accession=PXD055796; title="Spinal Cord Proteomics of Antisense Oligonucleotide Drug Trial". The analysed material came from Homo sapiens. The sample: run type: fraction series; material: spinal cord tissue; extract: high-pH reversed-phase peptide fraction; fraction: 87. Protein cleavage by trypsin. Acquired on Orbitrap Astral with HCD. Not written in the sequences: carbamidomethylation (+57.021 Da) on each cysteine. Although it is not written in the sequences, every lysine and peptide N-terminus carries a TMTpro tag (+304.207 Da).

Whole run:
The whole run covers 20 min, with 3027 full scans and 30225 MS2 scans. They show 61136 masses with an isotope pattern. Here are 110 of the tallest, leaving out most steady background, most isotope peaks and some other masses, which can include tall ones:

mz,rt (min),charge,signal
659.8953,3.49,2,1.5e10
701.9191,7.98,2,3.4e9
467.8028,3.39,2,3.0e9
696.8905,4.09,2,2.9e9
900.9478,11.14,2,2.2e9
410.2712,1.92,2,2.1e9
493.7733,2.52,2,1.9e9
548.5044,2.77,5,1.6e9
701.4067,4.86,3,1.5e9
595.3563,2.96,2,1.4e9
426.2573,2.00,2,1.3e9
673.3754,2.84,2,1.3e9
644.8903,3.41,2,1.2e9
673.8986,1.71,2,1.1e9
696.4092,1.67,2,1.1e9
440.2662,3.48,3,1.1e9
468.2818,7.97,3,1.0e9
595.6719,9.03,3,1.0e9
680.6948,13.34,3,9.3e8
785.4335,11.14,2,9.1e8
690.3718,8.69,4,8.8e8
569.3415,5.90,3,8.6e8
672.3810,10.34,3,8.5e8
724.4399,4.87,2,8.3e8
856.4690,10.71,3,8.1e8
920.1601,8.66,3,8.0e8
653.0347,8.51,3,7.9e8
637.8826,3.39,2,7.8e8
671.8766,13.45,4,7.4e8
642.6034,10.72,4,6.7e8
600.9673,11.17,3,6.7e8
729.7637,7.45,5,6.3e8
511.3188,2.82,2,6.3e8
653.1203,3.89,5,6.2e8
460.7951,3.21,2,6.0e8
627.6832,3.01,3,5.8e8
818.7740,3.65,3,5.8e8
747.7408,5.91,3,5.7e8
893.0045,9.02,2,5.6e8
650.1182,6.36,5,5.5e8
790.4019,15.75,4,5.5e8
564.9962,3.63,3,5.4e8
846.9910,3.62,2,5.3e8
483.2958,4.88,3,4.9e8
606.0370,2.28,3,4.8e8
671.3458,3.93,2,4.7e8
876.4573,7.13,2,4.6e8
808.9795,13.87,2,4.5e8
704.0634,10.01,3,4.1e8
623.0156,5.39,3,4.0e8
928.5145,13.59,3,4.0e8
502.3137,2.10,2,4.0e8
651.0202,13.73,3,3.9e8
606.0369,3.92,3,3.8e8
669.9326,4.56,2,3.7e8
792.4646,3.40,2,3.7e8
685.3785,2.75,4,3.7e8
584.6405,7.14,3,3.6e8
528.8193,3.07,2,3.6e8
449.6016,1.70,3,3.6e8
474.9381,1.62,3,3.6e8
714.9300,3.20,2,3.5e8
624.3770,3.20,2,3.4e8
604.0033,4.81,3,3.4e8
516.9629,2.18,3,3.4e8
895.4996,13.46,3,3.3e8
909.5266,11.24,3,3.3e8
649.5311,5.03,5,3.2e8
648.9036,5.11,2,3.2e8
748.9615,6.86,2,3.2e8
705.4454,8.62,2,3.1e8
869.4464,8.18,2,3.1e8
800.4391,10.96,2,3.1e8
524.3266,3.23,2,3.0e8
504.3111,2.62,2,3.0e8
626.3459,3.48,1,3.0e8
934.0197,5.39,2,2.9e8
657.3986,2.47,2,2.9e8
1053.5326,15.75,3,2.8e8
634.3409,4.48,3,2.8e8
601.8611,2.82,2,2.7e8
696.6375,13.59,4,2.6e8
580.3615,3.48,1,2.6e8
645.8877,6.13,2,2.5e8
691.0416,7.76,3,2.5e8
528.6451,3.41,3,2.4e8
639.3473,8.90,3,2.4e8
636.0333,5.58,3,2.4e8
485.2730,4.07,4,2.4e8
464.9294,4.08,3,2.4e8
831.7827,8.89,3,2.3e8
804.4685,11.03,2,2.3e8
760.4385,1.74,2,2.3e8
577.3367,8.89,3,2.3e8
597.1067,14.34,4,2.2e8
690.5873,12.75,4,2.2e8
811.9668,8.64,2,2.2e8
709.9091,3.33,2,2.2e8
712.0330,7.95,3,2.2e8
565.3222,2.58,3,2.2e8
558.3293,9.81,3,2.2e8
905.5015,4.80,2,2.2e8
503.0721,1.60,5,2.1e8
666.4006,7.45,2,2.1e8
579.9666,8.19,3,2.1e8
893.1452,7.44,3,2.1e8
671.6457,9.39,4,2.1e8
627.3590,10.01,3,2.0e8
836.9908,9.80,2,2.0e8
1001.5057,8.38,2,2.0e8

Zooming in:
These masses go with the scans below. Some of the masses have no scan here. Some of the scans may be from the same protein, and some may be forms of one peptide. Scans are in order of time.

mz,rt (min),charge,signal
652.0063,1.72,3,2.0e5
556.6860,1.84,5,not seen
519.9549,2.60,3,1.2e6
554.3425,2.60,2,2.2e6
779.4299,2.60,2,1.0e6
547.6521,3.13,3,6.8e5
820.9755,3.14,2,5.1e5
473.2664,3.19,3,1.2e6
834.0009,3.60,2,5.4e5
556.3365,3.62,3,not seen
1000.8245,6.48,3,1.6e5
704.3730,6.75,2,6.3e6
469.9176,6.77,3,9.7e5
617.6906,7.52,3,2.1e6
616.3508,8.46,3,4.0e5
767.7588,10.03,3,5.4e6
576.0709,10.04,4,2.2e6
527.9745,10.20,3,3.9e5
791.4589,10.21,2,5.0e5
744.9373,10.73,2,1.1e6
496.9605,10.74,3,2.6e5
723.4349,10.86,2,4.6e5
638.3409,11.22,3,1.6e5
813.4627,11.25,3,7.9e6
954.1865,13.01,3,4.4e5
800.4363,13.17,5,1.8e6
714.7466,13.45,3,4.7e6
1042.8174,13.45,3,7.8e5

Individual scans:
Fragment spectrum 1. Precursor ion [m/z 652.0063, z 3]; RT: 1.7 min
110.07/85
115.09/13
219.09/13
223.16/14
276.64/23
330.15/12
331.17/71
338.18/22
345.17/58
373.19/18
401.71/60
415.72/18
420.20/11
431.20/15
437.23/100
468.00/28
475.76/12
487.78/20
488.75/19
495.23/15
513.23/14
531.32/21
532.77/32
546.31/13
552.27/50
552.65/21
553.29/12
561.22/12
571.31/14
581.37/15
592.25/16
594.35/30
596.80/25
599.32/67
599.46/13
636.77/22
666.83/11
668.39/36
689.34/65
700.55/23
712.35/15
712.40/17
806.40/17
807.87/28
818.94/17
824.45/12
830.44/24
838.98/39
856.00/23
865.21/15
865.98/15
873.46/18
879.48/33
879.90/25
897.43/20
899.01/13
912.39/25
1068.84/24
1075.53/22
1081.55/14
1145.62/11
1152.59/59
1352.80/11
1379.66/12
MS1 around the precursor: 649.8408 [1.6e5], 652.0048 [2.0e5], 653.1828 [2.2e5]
Candidate sequences:
1. SCHLAMAPNHAVVSR: confident, 99%
Protein: Lactotransferrin (LTF, P02788)
Fragment annotation: 110.07 is immonium H, 345.17 is b3²⁺, 401.71 is b4²⁺, 437.23 is b5²⁺, 475.76 is y9²⁺, 531.32 is y5, 532.77 is y10-NH3²⁺, 552.27 is b2, 668.39 is y6, 689.34 is b3, 712.35 is b10²⁺, 873.46 is b5, 879.48 is y8, 1075.53 is b7, 1081.55 is y10, 1152.59 is y11

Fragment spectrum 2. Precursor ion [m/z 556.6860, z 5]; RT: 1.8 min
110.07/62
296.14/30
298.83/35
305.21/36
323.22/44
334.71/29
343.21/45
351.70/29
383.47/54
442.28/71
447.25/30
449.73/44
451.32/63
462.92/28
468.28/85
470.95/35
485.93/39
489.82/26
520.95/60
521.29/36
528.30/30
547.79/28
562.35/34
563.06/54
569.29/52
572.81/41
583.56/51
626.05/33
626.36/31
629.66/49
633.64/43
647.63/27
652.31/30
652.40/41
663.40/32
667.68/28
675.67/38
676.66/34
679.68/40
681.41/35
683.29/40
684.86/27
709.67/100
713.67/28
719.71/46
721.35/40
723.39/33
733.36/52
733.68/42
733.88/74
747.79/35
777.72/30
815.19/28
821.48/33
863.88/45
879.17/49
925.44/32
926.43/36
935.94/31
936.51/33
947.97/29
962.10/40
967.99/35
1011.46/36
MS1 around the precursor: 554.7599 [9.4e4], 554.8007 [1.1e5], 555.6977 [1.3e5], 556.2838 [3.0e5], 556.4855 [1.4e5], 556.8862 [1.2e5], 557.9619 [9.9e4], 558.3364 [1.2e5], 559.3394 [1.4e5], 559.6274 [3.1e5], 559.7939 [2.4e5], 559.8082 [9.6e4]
Candidate sequences: no confident match

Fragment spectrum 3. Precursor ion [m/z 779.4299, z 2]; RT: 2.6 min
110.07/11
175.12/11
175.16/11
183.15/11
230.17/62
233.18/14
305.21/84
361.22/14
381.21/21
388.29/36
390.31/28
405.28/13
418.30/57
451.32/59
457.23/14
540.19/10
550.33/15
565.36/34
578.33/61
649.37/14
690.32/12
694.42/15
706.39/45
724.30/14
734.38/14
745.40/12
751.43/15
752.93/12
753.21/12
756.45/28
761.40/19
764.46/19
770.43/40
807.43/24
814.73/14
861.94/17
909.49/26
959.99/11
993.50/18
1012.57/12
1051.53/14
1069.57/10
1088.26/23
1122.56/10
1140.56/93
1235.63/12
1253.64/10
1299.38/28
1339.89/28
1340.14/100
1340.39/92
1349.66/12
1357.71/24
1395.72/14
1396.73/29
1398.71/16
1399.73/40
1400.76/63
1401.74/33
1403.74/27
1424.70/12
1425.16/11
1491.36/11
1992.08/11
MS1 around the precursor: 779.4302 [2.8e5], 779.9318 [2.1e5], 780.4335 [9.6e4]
Candidate sequences:
1. LCAGTGENK: confident, 99%
Protein: Lactotransferrin (LTF, P02788)
Fragment annotation: 305.21 is cleaved tag, 390.31 is a1, 418.30 is b1, 451.32 is y1, 550.33 is a2, 565.36 is y2, 578.33 is b2, 649.37 is b3, 694.42 is y3, 706.39 is b4, 751.43 is y4, 770.43 is parent-H2O²⁺, 807.43 is b5, 909.49 is y6, 993.50 is b7, 1122.56 is y8-H2O, 1140.56 is y8

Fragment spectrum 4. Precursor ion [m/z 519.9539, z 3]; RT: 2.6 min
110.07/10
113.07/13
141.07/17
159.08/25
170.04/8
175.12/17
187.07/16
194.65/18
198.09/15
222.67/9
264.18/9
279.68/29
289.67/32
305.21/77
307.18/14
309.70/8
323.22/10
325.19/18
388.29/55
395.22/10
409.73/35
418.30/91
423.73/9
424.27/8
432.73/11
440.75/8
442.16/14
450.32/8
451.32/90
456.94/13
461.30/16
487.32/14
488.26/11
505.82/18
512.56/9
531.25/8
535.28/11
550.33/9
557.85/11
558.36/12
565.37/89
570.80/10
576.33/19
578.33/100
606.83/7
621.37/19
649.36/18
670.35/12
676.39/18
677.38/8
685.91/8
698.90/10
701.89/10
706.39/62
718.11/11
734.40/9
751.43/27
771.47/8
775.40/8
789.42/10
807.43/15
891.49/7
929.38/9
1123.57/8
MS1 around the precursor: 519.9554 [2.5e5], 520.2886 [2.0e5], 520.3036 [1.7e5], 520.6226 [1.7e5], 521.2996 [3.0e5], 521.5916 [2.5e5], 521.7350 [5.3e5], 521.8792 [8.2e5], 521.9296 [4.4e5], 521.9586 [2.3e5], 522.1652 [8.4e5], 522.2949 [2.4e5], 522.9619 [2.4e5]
The same neutral mass as scan 3, in a different charge state and at about the same time. The peaks in common include that scan's b1, b2, b3, b4, b5, y1, y2 and y4.
Candidate sequences:
1. LCAGTGENK: confident, 99%
Protein: Lactotransferrin (LTF, P02788)
Fragment annotation: 141.07 is internal GT-H2O, 159.08 is internal GT, 187.07 is internal GE, 305.21 is cleaved tag, 418.30 is b1, 451.32 is y1, 550.33 is a2, 565.37 is y2, 578.33 is b2, 621.37 is a3, 649.36 is b3, 676.39 is y3-H2O, 677.38 is y3-NH3, 706.39 is b4, 734.40 is y4-NH3, 751.43 is y4, 789.42 is b5-H2O, 807.43 is b5, 891.49 is y6-H2O

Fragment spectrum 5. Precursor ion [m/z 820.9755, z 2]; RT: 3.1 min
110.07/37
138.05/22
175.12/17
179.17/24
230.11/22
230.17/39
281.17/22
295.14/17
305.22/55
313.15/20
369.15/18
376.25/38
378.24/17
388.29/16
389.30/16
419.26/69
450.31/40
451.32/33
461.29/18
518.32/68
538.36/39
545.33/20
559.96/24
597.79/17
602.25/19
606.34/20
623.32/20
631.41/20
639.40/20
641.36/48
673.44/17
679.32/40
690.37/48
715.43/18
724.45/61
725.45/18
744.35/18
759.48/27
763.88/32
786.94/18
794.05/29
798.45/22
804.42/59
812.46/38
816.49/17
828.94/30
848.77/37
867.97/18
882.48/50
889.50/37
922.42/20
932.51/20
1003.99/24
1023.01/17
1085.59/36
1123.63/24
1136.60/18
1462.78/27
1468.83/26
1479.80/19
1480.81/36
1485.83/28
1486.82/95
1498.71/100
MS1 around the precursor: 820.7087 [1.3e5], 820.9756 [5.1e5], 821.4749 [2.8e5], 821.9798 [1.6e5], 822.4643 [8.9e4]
Candidate sequences:
1. NVLQGGESTK: confident, 98%
Protein: A-kinase anchor protein 13 (AKAP13, Q12802)
Fragment annotation: 305.22 is cleaved tag, 419.26 is b1, 451.32 is y1, 518.32 is b2, 631.41 is b3, 639.40 is y3, 759.48 is b4, 812.46 is parent-NH3²⁺, 816.49 is b5, 882.48 is y6, 1123.63 is y8

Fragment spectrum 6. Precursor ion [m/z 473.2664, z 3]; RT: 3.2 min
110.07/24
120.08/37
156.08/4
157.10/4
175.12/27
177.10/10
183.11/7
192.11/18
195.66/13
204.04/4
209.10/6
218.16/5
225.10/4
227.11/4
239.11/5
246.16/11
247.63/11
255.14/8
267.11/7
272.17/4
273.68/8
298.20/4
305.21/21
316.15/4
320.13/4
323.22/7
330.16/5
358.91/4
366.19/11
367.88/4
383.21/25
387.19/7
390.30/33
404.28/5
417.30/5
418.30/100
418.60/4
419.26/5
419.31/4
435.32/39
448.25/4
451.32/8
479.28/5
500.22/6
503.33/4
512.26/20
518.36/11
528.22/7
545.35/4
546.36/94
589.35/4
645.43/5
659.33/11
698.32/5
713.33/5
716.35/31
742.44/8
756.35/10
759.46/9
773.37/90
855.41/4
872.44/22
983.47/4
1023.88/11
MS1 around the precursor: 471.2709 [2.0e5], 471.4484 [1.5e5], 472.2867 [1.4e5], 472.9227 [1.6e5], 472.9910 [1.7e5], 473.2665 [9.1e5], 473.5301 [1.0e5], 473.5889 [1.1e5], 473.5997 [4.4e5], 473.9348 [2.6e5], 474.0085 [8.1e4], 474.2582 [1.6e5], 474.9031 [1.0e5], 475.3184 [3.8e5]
Candidate sequences:
1. LQVGGFEHAR: confident, 99%
Protein: Mitochondrial thiamine pyrophosphate carrier (SLC25A19, Q9HC21)
Fragment annotation: 110.07 is immonium H, 120.08 is immonium F, 157.10 is internal VG, 175.12 is y1, 192.11 is y3²⁺, 209.10 is internal HA, 239.11 is internal EH-CO, 246.16 is y2, 247.63 is y4-H2O²⁺, 267.11 is internal EH, 305.21 is cleaved tag, 330.16 is y5²⁺, 366.19 is y3-NH3, 383.21 is y3, 387.19 is y7²⁺, 390.30 is a1, 418.30 is b1, 512.26 is y4, 518.36 is a2, 546.36 is b2, 645.43 is b3, 659.33 is y5, 716.35 is y6, 742.44 is b5-NH3, 756.35 is y7-NH3, 759.46 is b5, 773.37 is y7, 855.41 is y8-NH3, 872.44 is y8, 983.47 is y9-NH3

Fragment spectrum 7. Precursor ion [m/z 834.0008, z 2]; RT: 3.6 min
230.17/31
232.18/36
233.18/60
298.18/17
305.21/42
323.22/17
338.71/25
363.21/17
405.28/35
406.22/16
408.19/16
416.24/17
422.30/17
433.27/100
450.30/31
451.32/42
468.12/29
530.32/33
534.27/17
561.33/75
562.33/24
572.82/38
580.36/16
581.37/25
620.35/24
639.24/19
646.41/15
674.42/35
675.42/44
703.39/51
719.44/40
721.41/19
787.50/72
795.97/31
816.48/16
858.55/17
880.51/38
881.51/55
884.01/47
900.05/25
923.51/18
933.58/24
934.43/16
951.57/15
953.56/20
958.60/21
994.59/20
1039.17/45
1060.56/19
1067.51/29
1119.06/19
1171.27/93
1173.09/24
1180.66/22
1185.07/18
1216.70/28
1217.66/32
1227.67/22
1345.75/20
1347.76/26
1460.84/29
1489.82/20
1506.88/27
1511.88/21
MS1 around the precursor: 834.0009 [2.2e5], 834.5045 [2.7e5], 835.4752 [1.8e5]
Candidate sequences:
1. QQIIATQEK: confident, 99%
Protein: Rootletin (CROCC, Q5TZA2)
Fragment annotation: 305.21 is cleaved tag, 405.28 is a1, 433.27 is b1, 451.32 is y1, 561.33 is b2, 580.36 is y2, 646.41 is a3, 674.42 is b3, 787.50 is b4, 858.55 is b5, 880.51 is y5, 1216.70 is b8

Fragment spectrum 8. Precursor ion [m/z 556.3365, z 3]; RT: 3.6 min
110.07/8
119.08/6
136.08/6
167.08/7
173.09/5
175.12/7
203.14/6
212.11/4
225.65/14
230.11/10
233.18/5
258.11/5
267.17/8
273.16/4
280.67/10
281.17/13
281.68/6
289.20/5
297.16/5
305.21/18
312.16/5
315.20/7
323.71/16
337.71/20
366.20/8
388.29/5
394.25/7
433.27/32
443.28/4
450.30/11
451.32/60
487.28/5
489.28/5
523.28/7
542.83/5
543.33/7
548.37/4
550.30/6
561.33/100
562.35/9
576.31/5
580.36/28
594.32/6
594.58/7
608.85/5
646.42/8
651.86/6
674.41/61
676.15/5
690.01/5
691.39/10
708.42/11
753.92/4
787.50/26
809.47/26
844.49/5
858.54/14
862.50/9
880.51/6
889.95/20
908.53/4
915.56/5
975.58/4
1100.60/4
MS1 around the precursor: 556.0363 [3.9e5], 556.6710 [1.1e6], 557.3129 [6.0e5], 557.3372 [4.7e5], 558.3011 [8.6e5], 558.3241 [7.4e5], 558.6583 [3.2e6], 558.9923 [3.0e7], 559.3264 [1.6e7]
The same neutral mass as scan 7, at another charge and at about the same time. Shared peaks include that scan's b1, b2, b3, b4, b5, y1, y2 and y5.
Candidate sequences:
1. QQIIATQEK: confident, 99%
Protein: Rootletin (CROCC, Q5TZA2)
Fragment annotation: 173.09 is internal AT, 230.11 is internal TQ, 258.11 is internal QE, 281.68 is y2-H2O²⁺, 305.21 is cleaved tag, 433.27 is b1, 451.32 is y1, 561.33 is b2, 562.35 is y2-H2O, 580.36 is y2, 646.42 is a3, 674.41 is b3, 691.39 is y3-NH3, 708.42 is y3, 787.50 is b4, 809.47 is y4, 858.54 is b5, 862.50 is y5-H2O, 880.51 is y5, 975.58 is y6-H2O

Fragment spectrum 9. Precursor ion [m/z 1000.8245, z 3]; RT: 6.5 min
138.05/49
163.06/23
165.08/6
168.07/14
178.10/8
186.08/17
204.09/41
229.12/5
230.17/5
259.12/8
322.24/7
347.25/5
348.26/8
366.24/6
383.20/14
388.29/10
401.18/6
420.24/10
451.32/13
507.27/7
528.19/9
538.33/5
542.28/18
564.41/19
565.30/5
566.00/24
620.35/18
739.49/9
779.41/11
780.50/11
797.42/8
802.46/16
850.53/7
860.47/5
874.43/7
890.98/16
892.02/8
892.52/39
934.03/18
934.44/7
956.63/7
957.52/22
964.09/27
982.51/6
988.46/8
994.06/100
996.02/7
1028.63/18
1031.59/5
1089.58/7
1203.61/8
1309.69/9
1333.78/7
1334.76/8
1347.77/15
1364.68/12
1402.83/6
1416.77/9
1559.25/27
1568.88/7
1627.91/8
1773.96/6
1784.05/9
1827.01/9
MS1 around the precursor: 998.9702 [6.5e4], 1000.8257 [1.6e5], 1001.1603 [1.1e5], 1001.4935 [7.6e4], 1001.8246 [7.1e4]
Candidate sequences:
1. DSLSIN[+1216.4229]ATNIK: fairly confident, 90%
Protein: Epidermal growth factor receptor (EGFR, P00533)
Fragment annotation: 138.05 is HexNAc fragment, 168.07 is HexNAc-2H2O, 186.08 is HexNAc-H2O, 204.09 is HexNAc, 401.18 is internal NATN, 420.24 is b1, 451.32 is y1, 507.27 is b2, 528.19 is Hex2HexNAc, 564.41 is y2, 620.35 is b3, 802.46 is b5-H2O, 850.53 is y5, 892.52 is Y0²⁺, 994.06 is Y1²⁺, 1089.58 is b8-NH3, 1203.61 is b9-NH3, 1347.77 is y10-NH3, 1784.05 is Y0

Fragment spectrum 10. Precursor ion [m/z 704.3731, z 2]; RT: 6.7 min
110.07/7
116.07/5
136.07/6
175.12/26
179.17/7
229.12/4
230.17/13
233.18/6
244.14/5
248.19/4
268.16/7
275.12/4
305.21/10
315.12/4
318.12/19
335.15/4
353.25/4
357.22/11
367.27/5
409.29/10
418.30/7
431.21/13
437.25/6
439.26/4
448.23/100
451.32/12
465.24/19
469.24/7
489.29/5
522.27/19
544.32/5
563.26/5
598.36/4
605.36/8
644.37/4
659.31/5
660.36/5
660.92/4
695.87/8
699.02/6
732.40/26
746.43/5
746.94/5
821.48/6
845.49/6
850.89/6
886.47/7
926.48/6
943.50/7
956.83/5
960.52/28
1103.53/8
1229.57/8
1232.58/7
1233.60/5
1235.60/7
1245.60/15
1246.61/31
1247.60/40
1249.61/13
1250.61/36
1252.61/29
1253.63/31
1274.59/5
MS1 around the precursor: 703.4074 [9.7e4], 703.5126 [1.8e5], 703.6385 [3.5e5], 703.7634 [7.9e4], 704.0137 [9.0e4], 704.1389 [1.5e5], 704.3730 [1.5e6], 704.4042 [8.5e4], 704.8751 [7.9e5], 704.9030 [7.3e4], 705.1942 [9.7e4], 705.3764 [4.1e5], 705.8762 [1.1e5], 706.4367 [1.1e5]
Candidate sequences:
1. CGPLIDLCR: confident, 99%
Protein: Threonine--tRNA ligase 1, cytoplasmic (TARS1, P26639)
Fragment annotation: 175.12 is y1, 229.12 is internal ID, 268.16 is internal GPL, 305.21 is cleaved tag, 318.12 is y2-NH3, 335.15 is y2, 431.21 is y3-NH3, 437.25 is a1, 439.26 is internal PLID, 448.23 is y3, 465.24 is b1, 522.27 is b2, 563.26 is y4, 659.31 is y5-NH3, 732.40 is b4, 845.49 is b5, 886.47 is y7, 926.48 is y8-NH3, 943.50 is y8, 960.52 is b6

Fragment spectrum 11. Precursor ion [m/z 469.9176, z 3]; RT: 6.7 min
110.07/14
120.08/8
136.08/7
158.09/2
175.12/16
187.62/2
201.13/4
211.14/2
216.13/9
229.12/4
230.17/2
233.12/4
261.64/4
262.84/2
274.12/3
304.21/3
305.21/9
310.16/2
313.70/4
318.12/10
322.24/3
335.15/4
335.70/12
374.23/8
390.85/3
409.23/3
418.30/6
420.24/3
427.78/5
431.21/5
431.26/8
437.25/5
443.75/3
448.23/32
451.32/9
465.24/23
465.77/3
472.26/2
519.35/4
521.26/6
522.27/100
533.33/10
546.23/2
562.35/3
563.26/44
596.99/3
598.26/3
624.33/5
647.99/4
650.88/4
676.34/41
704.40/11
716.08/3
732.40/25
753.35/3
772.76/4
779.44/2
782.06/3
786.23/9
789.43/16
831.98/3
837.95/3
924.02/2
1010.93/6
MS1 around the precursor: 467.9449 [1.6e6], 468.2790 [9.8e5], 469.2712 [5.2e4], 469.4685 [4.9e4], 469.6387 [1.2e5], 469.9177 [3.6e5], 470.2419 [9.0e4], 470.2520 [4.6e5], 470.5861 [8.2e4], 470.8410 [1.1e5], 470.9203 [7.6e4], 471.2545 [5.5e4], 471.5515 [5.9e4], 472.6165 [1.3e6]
The same neutral mass as scan 10, at another charge and at about the same time. Shared peaks include scan 10's b1, b2, b4, y1, y2, y3 and y4.
Candidate sequences:
1. CGPLIDLCR: confident, 99%
Protein: Threonine--tRNA ligase 1, cytoplasmic (TARS1, P26639)
Fragment annotation: 158.09 is y1-NH3, 175.12 is y1, 211.14 is internal PL, 229.12 is internal ID, 274.12 is internal LC, 305.21 is cleaved tag, 318.12 is y2-NH3, 335.15 is y2, 431.21 is y3-NH3, 437.25 is a1, 448.23 is y3, 465.24 is b1, 522.27 is b2, 546.23 is y4-NH3, 563.26 is y4, 676.34 is y5, 704.40 is a4, 732.40 is b4, 789.43 is y6

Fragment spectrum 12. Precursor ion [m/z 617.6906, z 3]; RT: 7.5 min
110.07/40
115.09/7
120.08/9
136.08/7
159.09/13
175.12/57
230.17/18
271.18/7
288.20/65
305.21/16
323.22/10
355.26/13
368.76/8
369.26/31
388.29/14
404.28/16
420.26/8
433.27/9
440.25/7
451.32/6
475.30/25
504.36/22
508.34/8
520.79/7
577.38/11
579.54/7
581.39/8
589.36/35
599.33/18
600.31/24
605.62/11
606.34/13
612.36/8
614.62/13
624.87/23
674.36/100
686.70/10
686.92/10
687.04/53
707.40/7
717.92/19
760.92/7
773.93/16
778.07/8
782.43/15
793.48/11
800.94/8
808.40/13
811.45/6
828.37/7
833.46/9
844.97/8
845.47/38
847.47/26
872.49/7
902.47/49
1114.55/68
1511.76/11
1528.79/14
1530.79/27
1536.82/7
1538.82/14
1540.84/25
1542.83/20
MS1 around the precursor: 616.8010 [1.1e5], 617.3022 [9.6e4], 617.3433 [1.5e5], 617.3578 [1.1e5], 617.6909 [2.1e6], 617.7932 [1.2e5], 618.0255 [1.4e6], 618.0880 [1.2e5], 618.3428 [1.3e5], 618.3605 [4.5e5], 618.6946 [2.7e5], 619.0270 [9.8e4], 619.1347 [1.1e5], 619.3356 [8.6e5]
Candidate sequences:
1. KPDIDAWELR: confident, 99%
Protein: Cytochrome c oxidase subunit 5A, mitochondrial (COX5A, P20674)
Fragment annotation: 159.09 is immonium W, 175.12 is y1, 271.18 is y2-NH3, 288.20 is y2, 305.21 is cleaved tag, 369.26 is b1²⁺, 475.30 is b3²⁺, 589.36 is b5²⁺, 624.87 is b6²⁺, 674.36 is y5, 717.92 is b7²⁺, 782.43 is b8²⁺, 902.47 is y7, 1114.55 is y9

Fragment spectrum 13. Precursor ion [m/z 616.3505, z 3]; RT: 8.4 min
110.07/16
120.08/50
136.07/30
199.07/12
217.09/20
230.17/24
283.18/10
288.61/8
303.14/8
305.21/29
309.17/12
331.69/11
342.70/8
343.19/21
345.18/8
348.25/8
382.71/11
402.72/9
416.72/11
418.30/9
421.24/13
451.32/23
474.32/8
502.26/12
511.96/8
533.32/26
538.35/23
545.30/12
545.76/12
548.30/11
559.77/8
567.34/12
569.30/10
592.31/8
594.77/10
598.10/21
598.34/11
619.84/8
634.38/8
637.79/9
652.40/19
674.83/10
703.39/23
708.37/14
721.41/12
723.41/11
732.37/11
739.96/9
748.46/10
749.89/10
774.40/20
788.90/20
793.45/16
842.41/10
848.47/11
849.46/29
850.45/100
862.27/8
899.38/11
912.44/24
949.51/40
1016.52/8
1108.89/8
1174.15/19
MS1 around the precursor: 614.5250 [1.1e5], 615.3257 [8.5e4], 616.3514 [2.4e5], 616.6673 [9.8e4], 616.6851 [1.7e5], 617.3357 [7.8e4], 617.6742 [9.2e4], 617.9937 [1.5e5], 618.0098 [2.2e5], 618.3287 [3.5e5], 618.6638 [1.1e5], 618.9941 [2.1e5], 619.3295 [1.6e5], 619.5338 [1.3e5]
Candidate sequences:
1. LDTSEVVFNSK: confident, 99%
Protein: Galectin-7 (LGALS7, P47929)
Fragment annotation: 120.08 is immonium F, 305.21 is cleaved tag, 418.30 is b1, 451.32 is y1, 533.32 is b2, 538.35 is y2, 598.34 is y8-H2O²⁺, 634.38 is b3, 652.40 is y3, 703.39 is b4-H2O, 721.41 is b4, 850.45 is b5, 949.51 is b6

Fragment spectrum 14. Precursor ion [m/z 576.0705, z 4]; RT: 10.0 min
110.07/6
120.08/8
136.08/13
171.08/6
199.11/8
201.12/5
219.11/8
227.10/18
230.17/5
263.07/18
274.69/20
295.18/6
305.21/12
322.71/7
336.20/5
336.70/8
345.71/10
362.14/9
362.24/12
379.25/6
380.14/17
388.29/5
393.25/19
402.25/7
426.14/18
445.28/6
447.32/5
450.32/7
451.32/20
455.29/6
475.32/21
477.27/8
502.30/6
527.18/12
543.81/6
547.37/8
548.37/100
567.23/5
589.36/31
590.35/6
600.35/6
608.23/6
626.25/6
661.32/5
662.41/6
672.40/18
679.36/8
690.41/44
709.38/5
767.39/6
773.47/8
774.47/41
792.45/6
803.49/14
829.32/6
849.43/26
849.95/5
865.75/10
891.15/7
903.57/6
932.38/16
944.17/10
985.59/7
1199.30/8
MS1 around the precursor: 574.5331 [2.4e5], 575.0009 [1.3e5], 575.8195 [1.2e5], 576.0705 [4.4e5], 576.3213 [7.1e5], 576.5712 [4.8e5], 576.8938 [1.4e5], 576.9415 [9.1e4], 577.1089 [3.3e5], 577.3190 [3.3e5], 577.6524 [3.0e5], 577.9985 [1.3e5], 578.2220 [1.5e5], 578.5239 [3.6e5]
Candidate sequences:
1. GINTLVTYDM[+15.9949]VPEPK: confident, 99%
Protein: Cytochrome c oxidase subunit 5A, mitochondrial (COX5A, P20674)
Fragment annotation: 136.08 is immonium Y, 199.11 is internal PE-CO, 201.12 is internal VT, 227.10 is internal PE, 263.07 is internal DM[+15.9949], 274.69 is y2²⁺, 305.21 is cleaved tag, 362.14 is internal DM[+15.9949]V, 362.24 is b1, 380.14 is internal TYD, 426.14 is internal YDM[+15.9949], 447.32 is a2, 451.32 is y1, 475.32 is b2, 527.18 is internal TYDM[+15.9949], 548.37 is y2, 589.36 is b3, 662.41 is a4, 672.40 is b4-H2O, 690.41 is b4, 774.47 is y4, 803.49 is b5, 985.59 is b7-H2O

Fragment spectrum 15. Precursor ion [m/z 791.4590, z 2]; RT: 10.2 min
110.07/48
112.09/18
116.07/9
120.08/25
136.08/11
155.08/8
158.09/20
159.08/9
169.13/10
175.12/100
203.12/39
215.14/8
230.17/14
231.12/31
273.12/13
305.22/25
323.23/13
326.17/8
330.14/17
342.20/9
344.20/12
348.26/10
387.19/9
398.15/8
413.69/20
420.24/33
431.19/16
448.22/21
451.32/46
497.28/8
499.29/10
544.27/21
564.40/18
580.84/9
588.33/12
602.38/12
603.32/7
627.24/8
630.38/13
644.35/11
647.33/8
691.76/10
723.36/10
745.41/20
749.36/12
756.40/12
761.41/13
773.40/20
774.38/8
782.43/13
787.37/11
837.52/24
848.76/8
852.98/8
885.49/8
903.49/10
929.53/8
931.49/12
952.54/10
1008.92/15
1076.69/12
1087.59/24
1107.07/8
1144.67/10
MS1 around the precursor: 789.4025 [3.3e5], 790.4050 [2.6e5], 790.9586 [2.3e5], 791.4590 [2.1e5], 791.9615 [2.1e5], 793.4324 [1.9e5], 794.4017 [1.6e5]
Candidate sequences:
1. DPIDWSLK: confident, 99%
Protein: Glycine amidinotransferase, mitochondrial (GATM, P50440)
Fragment annotation: 305.22 is cleaved tag, 420.24 is b1, 451.32 is y1, 564.40 is y2, 602.38 is a3, 630.38 is b3, 745.41 is b4, 837.52 is y4, 903.49 is a5, 931.49 is b5, 952.54 is y5, 1144.67 is y7-H2O

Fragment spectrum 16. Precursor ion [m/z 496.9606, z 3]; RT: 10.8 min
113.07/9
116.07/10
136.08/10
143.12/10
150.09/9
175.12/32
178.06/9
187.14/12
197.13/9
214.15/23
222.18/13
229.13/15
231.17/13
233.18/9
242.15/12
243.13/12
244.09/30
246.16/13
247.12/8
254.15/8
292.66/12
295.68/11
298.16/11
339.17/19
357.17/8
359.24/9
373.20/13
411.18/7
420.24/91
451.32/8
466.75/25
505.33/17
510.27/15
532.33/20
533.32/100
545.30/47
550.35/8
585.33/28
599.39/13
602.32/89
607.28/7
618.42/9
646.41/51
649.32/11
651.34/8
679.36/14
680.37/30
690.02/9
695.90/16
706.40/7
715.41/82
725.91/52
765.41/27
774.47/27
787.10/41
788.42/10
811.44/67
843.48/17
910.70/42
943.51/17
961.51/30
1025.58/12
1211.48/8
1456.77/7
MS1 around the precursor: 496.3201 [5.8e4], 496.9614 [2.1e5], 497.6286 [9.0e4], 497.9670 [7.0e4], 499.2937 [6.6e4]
Candidate sequences:
1. DLLQLGGELAR: confident, 99%
Protein: Rootletin (CROCC, Q5TZA2)
Fragment annotation: 175.12 is y1, 214.15 is internal LQ-CO, 229.13 is y2-NH3, 242.15 is internal LQ, 243.13 is internal EL, 244.09 is internal GGE, 246.16 is y2, 292.66 is y6-H2O²⁺, 357.17 is internal LGGE, 359.24 is y3, 420.24 is b1, 505.33 is a2, 533.32 is b2, 545.30 is y5, 602.32 is y6, 618.42 is a3, 646.41 is b3, 715.41 is y7, 774.47 is b4, 843.48 is y8

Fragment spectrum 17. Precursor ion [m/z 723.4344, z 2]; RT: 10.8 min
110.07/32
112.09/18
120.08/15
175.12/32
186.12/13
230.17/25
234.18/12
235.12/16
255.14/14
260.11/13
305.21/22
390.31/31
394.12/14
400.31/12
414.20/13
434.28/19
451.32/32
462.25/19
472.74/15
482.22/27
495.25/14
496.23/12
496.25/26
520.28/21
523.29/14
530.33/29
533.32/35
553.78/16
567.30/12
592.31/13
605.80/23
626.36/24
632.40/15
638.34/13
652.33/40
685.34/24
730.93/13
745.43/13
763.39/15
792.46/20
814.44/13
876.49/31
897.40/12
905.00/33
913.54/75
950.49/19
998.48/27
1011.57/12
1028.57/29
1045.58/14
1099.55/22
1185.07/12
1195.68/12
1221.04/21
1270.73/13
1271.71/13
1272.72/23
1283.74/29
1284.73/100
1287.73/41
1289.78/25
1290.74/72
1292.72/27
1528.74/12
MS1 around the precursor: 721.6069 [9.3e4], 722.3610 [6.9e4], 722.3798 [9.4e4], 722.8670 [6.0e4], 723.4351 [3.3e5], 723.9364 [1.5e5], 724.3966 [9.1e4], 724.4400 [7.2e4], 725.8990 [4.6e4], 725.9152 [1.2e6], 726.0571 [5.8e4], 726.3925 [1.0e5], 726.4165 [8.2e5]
Candidate sequences:
1. IDVIGNEILR: confident, 99%
Protein: CAP-Gly domain-containing linker protein 3 (CLIP3, Q96DZ5)
Fragment annotation: 112.09 is immonium R-NH3, 175.12 is y1, 305.21 is cleaved tag, 390.31 is a1, 414.20 is internal IGNE, 530.33 is y4, 533.32 is b2, 626.36 is y5-H2O, 632.40 is b3, 913.54 is y8, 1011.57 is y9-NH3, 1028.57 is y9, 1045.58 is b7

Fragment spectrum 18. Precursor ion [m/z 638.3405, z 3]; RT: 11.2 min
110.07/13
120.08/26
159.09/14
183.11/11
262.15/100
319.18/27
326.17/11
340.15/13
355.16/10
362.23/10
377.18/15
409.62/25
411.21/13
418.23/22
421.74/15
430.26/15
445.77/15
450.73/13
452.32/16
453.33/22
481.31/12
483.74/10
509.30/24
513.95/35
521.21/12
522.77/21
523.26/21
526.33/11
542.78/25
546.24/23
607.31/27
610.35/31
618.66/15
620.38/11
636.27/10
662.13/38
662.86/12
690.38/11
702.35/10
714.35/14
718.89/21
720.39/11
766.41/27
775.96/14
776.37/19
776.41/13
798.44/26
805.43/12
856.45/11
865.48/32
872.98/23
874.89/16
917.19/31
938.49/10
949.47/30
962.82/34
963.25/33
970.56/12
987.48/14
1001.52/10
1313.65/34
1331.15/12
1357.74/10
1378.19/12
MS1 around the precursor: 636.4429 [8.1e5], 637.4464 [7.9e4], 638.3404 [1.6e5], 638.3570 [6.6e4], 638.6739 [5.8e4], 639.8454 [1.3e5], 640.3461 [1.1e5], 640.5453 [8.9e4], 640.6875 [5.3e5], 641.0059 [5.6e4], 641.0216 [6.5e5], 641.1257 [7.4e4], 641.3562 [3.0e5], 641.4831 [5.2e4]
Candidate sequences:
1. GFQEVVTPN[+0.9840]IFNSR: tentative, 50%
2. GFQEVVTPNIFN[+0.9840]SR: tentative, 45%
The doubt is over which residue is modified.
Protein: Threonine--tRNA ligase 1, cytoplasmic (TARS1, P26639)
Fragment annotation (first sequence): 120.08 is immonium F, 262.15 is y2, 326.17 is internal PN[+0.9840]I, 362.23 is b1, 481.31 is a2, 509.30 is b2, 523.26 is y4, 766.41 is b4, 776.41 is y13²⁺, 865.48 is b5, 949.47 is y8

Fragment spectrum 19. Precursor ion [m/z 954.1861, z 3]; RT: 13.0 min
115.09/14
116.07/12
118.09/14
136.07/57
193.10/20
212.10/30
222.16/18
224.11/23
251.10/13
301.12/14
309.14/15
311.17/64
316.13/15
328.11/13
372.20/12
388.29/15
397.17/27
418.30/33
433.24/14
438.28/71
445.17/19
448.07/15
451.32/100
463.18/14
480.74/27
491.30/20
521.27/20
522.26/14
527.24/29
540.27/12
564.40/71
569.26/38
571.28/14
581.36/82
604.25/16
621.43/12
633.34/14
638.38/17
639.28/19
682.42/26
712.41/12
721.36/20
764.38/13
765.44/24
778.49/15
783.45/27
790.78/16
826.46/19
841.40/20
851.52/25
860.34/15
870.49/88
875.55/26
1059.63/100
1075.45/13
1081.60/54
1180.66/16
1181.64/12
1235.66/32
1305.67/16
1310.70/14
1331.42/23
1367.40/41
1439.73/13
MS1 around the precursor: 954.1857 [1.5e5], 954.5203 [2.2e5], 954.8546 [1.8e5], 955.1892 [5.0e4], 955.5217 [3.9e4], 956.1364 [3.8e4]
Candidate sequences:
1. LYTTSPNVEESYLPSPDVLK: confident, 99%
Protein: Inactive phospholipase C-like protein 2 (PLCL2, Q9UPR0)
Fragment annotation: 136.07 is immonium Y, 212.10 is internal PN, 251.10 is internal SY, 311.17 is internal PNV, 397.17 is internal PSPD, 418.30 is b1, 438.28 is y5²⁺, 451.32 is y1, 564.40 is y2, 569.26 is internal PNVEE, 581.36 is b2, 682.42 is b3, 765.44 is b4-H2O, 778.49 is y4, 783.45 is b4, 870.49 is b5, 875.55 is y5, 1059.63 is y7, 1081.60 is b7, 1180.66 is b8

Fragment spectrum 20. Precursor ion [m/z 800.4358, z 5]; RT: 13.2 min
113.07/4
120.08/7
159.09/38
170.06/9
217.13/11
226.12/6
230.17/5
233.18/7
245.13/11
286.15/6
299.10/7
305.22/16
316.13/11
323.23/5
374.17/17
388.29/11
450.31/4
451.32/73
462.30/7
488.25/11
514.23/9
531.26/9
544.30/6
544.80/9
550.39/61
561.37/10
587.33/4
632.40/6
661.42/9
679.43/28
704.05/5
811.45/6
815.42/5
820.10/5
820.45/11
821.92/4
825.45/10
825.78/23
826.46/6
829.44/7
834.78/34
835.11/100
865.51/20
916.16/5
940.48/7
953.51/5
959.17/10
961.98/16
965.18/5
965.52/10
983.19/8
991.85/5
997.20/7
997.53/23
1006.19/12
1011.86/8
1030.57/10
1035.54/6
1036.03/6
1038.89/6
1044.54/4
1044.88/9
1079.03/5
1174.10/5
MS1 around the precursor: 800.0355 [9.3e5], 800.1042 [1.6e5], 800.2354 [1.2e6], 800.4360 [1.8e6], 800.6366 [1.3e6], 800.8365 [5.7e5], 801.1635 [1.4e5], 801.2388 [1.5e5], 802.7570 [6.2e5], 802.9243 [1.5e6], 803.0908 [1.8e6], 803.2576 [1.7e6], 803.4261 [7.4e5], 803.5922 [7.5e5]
Candidate sequences: no peptide assigned

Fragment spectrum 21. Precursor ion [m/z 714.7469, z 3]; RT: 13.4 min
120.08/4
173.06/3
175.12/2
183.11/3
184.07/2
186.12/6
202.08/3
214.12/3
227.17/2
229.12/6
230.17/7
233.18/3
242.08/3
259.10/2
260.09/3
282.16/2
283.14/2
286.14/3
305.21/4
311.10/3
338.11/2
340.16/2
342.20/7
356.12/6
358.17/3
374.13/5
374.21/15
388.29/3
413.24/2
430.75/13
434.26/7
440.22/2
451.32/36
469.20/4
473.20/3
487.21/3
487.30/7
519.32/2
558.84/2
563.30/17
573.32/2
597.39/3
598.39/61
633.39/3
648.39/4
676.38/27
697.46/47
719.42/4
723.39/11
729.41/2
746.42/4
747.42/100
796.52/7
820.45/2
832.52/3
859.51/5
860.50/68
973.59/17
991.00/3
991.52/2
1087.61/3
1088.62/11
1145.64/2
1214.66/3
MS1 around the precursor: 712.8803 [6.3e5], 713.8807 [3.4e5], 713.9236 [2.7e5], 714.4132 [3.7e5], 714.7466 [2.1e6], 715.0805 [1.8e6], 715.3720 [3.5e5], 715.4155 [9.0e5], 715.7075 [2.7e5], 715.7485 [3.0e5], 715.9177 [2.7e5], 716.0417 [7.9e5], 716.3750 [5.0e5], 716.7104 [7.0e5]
Candidate sequences:
1. EELALLDGSNVVFK: confident, 99%
Protein: Prefoldin subunit 6 (PFDN6, O15212)
Fragment annotation: 120.08 is immonium F, 173.06 is internal DG, 184.07 is internal SN-H2O, 186.12 is internal NV-CO, 202.08 is internal SN, 214.12 is internal NV, 227.17 is internal LL, 229.12 is internal LD, 242.08 is internal DGS-H2O, 259.10 is internal GSN, 260.09 is internal DGS, 286.14 is internal LDG, 305.21 is cleaved tag, 342.20 is internal LLD, 358.17 is internal GSNV, 374.13 is internal DGSN, 413.24 is internal ALLD, 434.26 is b1, 451.32 is y1, 563.30 is b2, 598.39 is y2, 648.39 is a3, 676.38 is b3, 697.46 is y3, 719.42 is a4, 729.41 is b4-H2O, 747.42 is b4, 796.52 is y4, 860.50 is b5, 973.59 is b6, 1088.62 is b7, 1145.64 is b8, 1214.66 is b9-H2O

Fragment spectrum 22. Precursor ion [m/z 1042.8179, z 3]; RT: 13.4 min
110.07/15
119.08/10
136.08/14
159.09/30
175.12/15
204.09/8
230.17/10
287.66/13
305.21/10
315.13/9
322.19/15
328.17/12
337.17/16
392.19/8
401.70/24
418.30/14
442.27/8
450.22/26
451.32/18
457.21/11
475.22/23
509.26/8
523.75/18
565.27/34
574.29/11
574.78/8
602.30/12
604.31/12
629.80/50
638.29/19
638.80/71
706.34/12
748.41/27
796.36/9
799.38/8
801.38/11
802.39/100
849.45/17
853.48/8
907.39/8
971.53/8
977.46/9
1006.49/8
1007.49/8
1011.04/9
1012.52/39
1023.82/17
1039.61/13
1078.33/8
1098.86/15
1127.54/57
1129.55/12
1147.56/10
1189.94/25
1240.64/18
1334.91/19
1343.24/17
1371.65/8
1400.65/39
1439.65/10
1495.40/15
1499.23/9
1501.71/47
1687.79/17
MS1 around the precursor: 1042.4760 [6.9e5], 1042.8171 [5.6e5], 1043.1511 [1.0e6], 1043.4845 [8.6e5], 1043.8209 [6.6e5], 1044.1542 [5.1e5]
Candidate sequences:
1. HCAEPFTEYWTCIDYTGQQLFR: confident, 99%
Protein: NADH dehydrogenase [ubiquinone] 1 alpha subcomplex subunit 8 (NDUFA8, P51970)
Fragment annotation: 110.07 is immonium H, 136.08 is immonium Y, 159.09 is immonium W, 175.12 is y1, 305.21 is cleaved tag, 322.19 is y2, 328.17 is b3-H2O²⁺, 337.17 is b3²⁺, 401.70 is b4²⁺, 442.27 is b1, 450.22 is b5²⁺, 523.75 is b6²⁺, 565.27 is b7-H2O²⁺, 574.29 is b7²⁺, 602.30 is b2, 629.80 is b8-H2O²⁺, 638.80 is b8²⁺, 748.41 is y6, 802.39 is b4, 849.45 is y7, 1012.52 is y8, 1127.54 is y9, 1129.55 is b7-H2O, 1147.56 is b7, 1240.64 is y10, 1400.65 is y11, 1439.65 is b9, 1501.71 is y12, 1687.79 is y13

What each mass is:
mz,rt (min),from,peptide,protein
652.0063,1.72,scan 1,SCHLAMAPNHAVVSR,LTF
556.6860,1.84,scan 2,no label,-
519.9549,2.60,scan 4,LCAGTGENK,LTF
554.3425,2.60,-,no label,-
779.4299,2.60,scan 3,LCAGTGENK,LTF
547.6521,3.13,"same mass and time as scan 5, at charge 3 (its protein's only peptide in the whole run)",NVLQGGESTK,AKAP13 (rests on one peptide)
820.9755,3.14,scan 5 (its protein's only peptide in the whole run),NVLQGGESTK,AKAP13 (rests on one peptide)
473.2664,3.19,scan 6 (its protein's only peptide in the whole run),LQVGGFEHAR,SLC25A19 (rests on one peptide)
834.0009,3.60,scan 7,QQIIATQEK,CROCC
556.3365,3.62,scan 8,QQIIATQEK,CROCC
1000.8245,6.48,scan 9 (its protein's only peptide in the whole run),DSLSIN[+1216.4229]ATNIK,EGFR (rests on one peptide)
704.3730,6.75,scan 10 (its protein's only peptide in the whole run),CGPLIDLCR,TARS1 (rests on one peptide)
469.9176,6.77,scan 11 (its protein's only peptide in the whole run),CGPLIDLCR,TARS1 (rests on one peptide)
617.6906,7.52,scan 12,KPDIDAWELR,COX5A
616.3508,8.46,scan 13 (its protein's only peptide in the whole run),LDTSEVVFNSK,LGALS7 (rests on one peptide)
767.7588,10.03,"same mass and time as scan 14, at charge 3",GINTLVTYDM[+15.9949]VPEPK,COX5A
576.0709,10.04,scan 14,GINTLVTYDM[+15.9949]VPEPK,COX5A
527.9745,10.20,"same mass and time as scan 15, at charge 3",DPIDWSLK,GATM
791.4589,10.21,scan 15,DPIDWSLK,GATM
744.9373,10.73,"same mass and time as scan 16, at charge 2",DLLQLGGELAR,CROCC
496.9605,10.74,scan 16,DLLQLGGELAR,CROCC
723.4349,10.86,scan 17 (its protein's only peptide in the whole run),IDVIGNEILR,CLIP3 (rests on one peptide)
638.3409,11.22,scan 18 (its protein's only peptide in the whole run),GFQEVVTPN[+0.9840]IFNSR (site uncertain),TARS1 (rests on one peptide)
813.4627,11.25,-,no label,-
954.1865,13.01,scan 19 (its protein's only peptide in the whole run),LYTTSPNVEESYLPSPDVLK,PLCL2 (rests on one peptide)
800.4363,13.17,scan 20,no label,-
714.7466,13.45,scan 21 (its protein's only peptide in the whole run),EELALLDGSNVVFK,PFDN6 (rests on one peptide)
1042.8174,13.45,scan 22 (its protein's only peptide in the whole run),HCAEPFTEYWTCIDYTGQQLFR,NDUFA8 (rests on one peptide)

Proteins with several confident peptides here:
- Scans 1, 3 and 4: 2 peptides of Lactotransferrin (LTF, P02788). These scans cover residues 191-199 and 607-621 of its 710 residues.
- Scans 7, 8 and 16: 2 peptides of Rootletin (CROCC, Q5TZA2). These scans cover residues 320-330 and 953-961 of its 2017 residues.
- Scans 10, 11 and 18: 2 peptides of Threonine--tRNA ligase 1, cytoplasmic (TARS1, P26639). These scans cover residues 254-262 and 368-381 of its 723 residues.
- Scans 12 and 14: 2 peptides of Cytochrome c oxidase subunit 5A, mitochondrial (COX5A, P20674). These scans cover residues 62-71 and 73-87 of its 150 residues.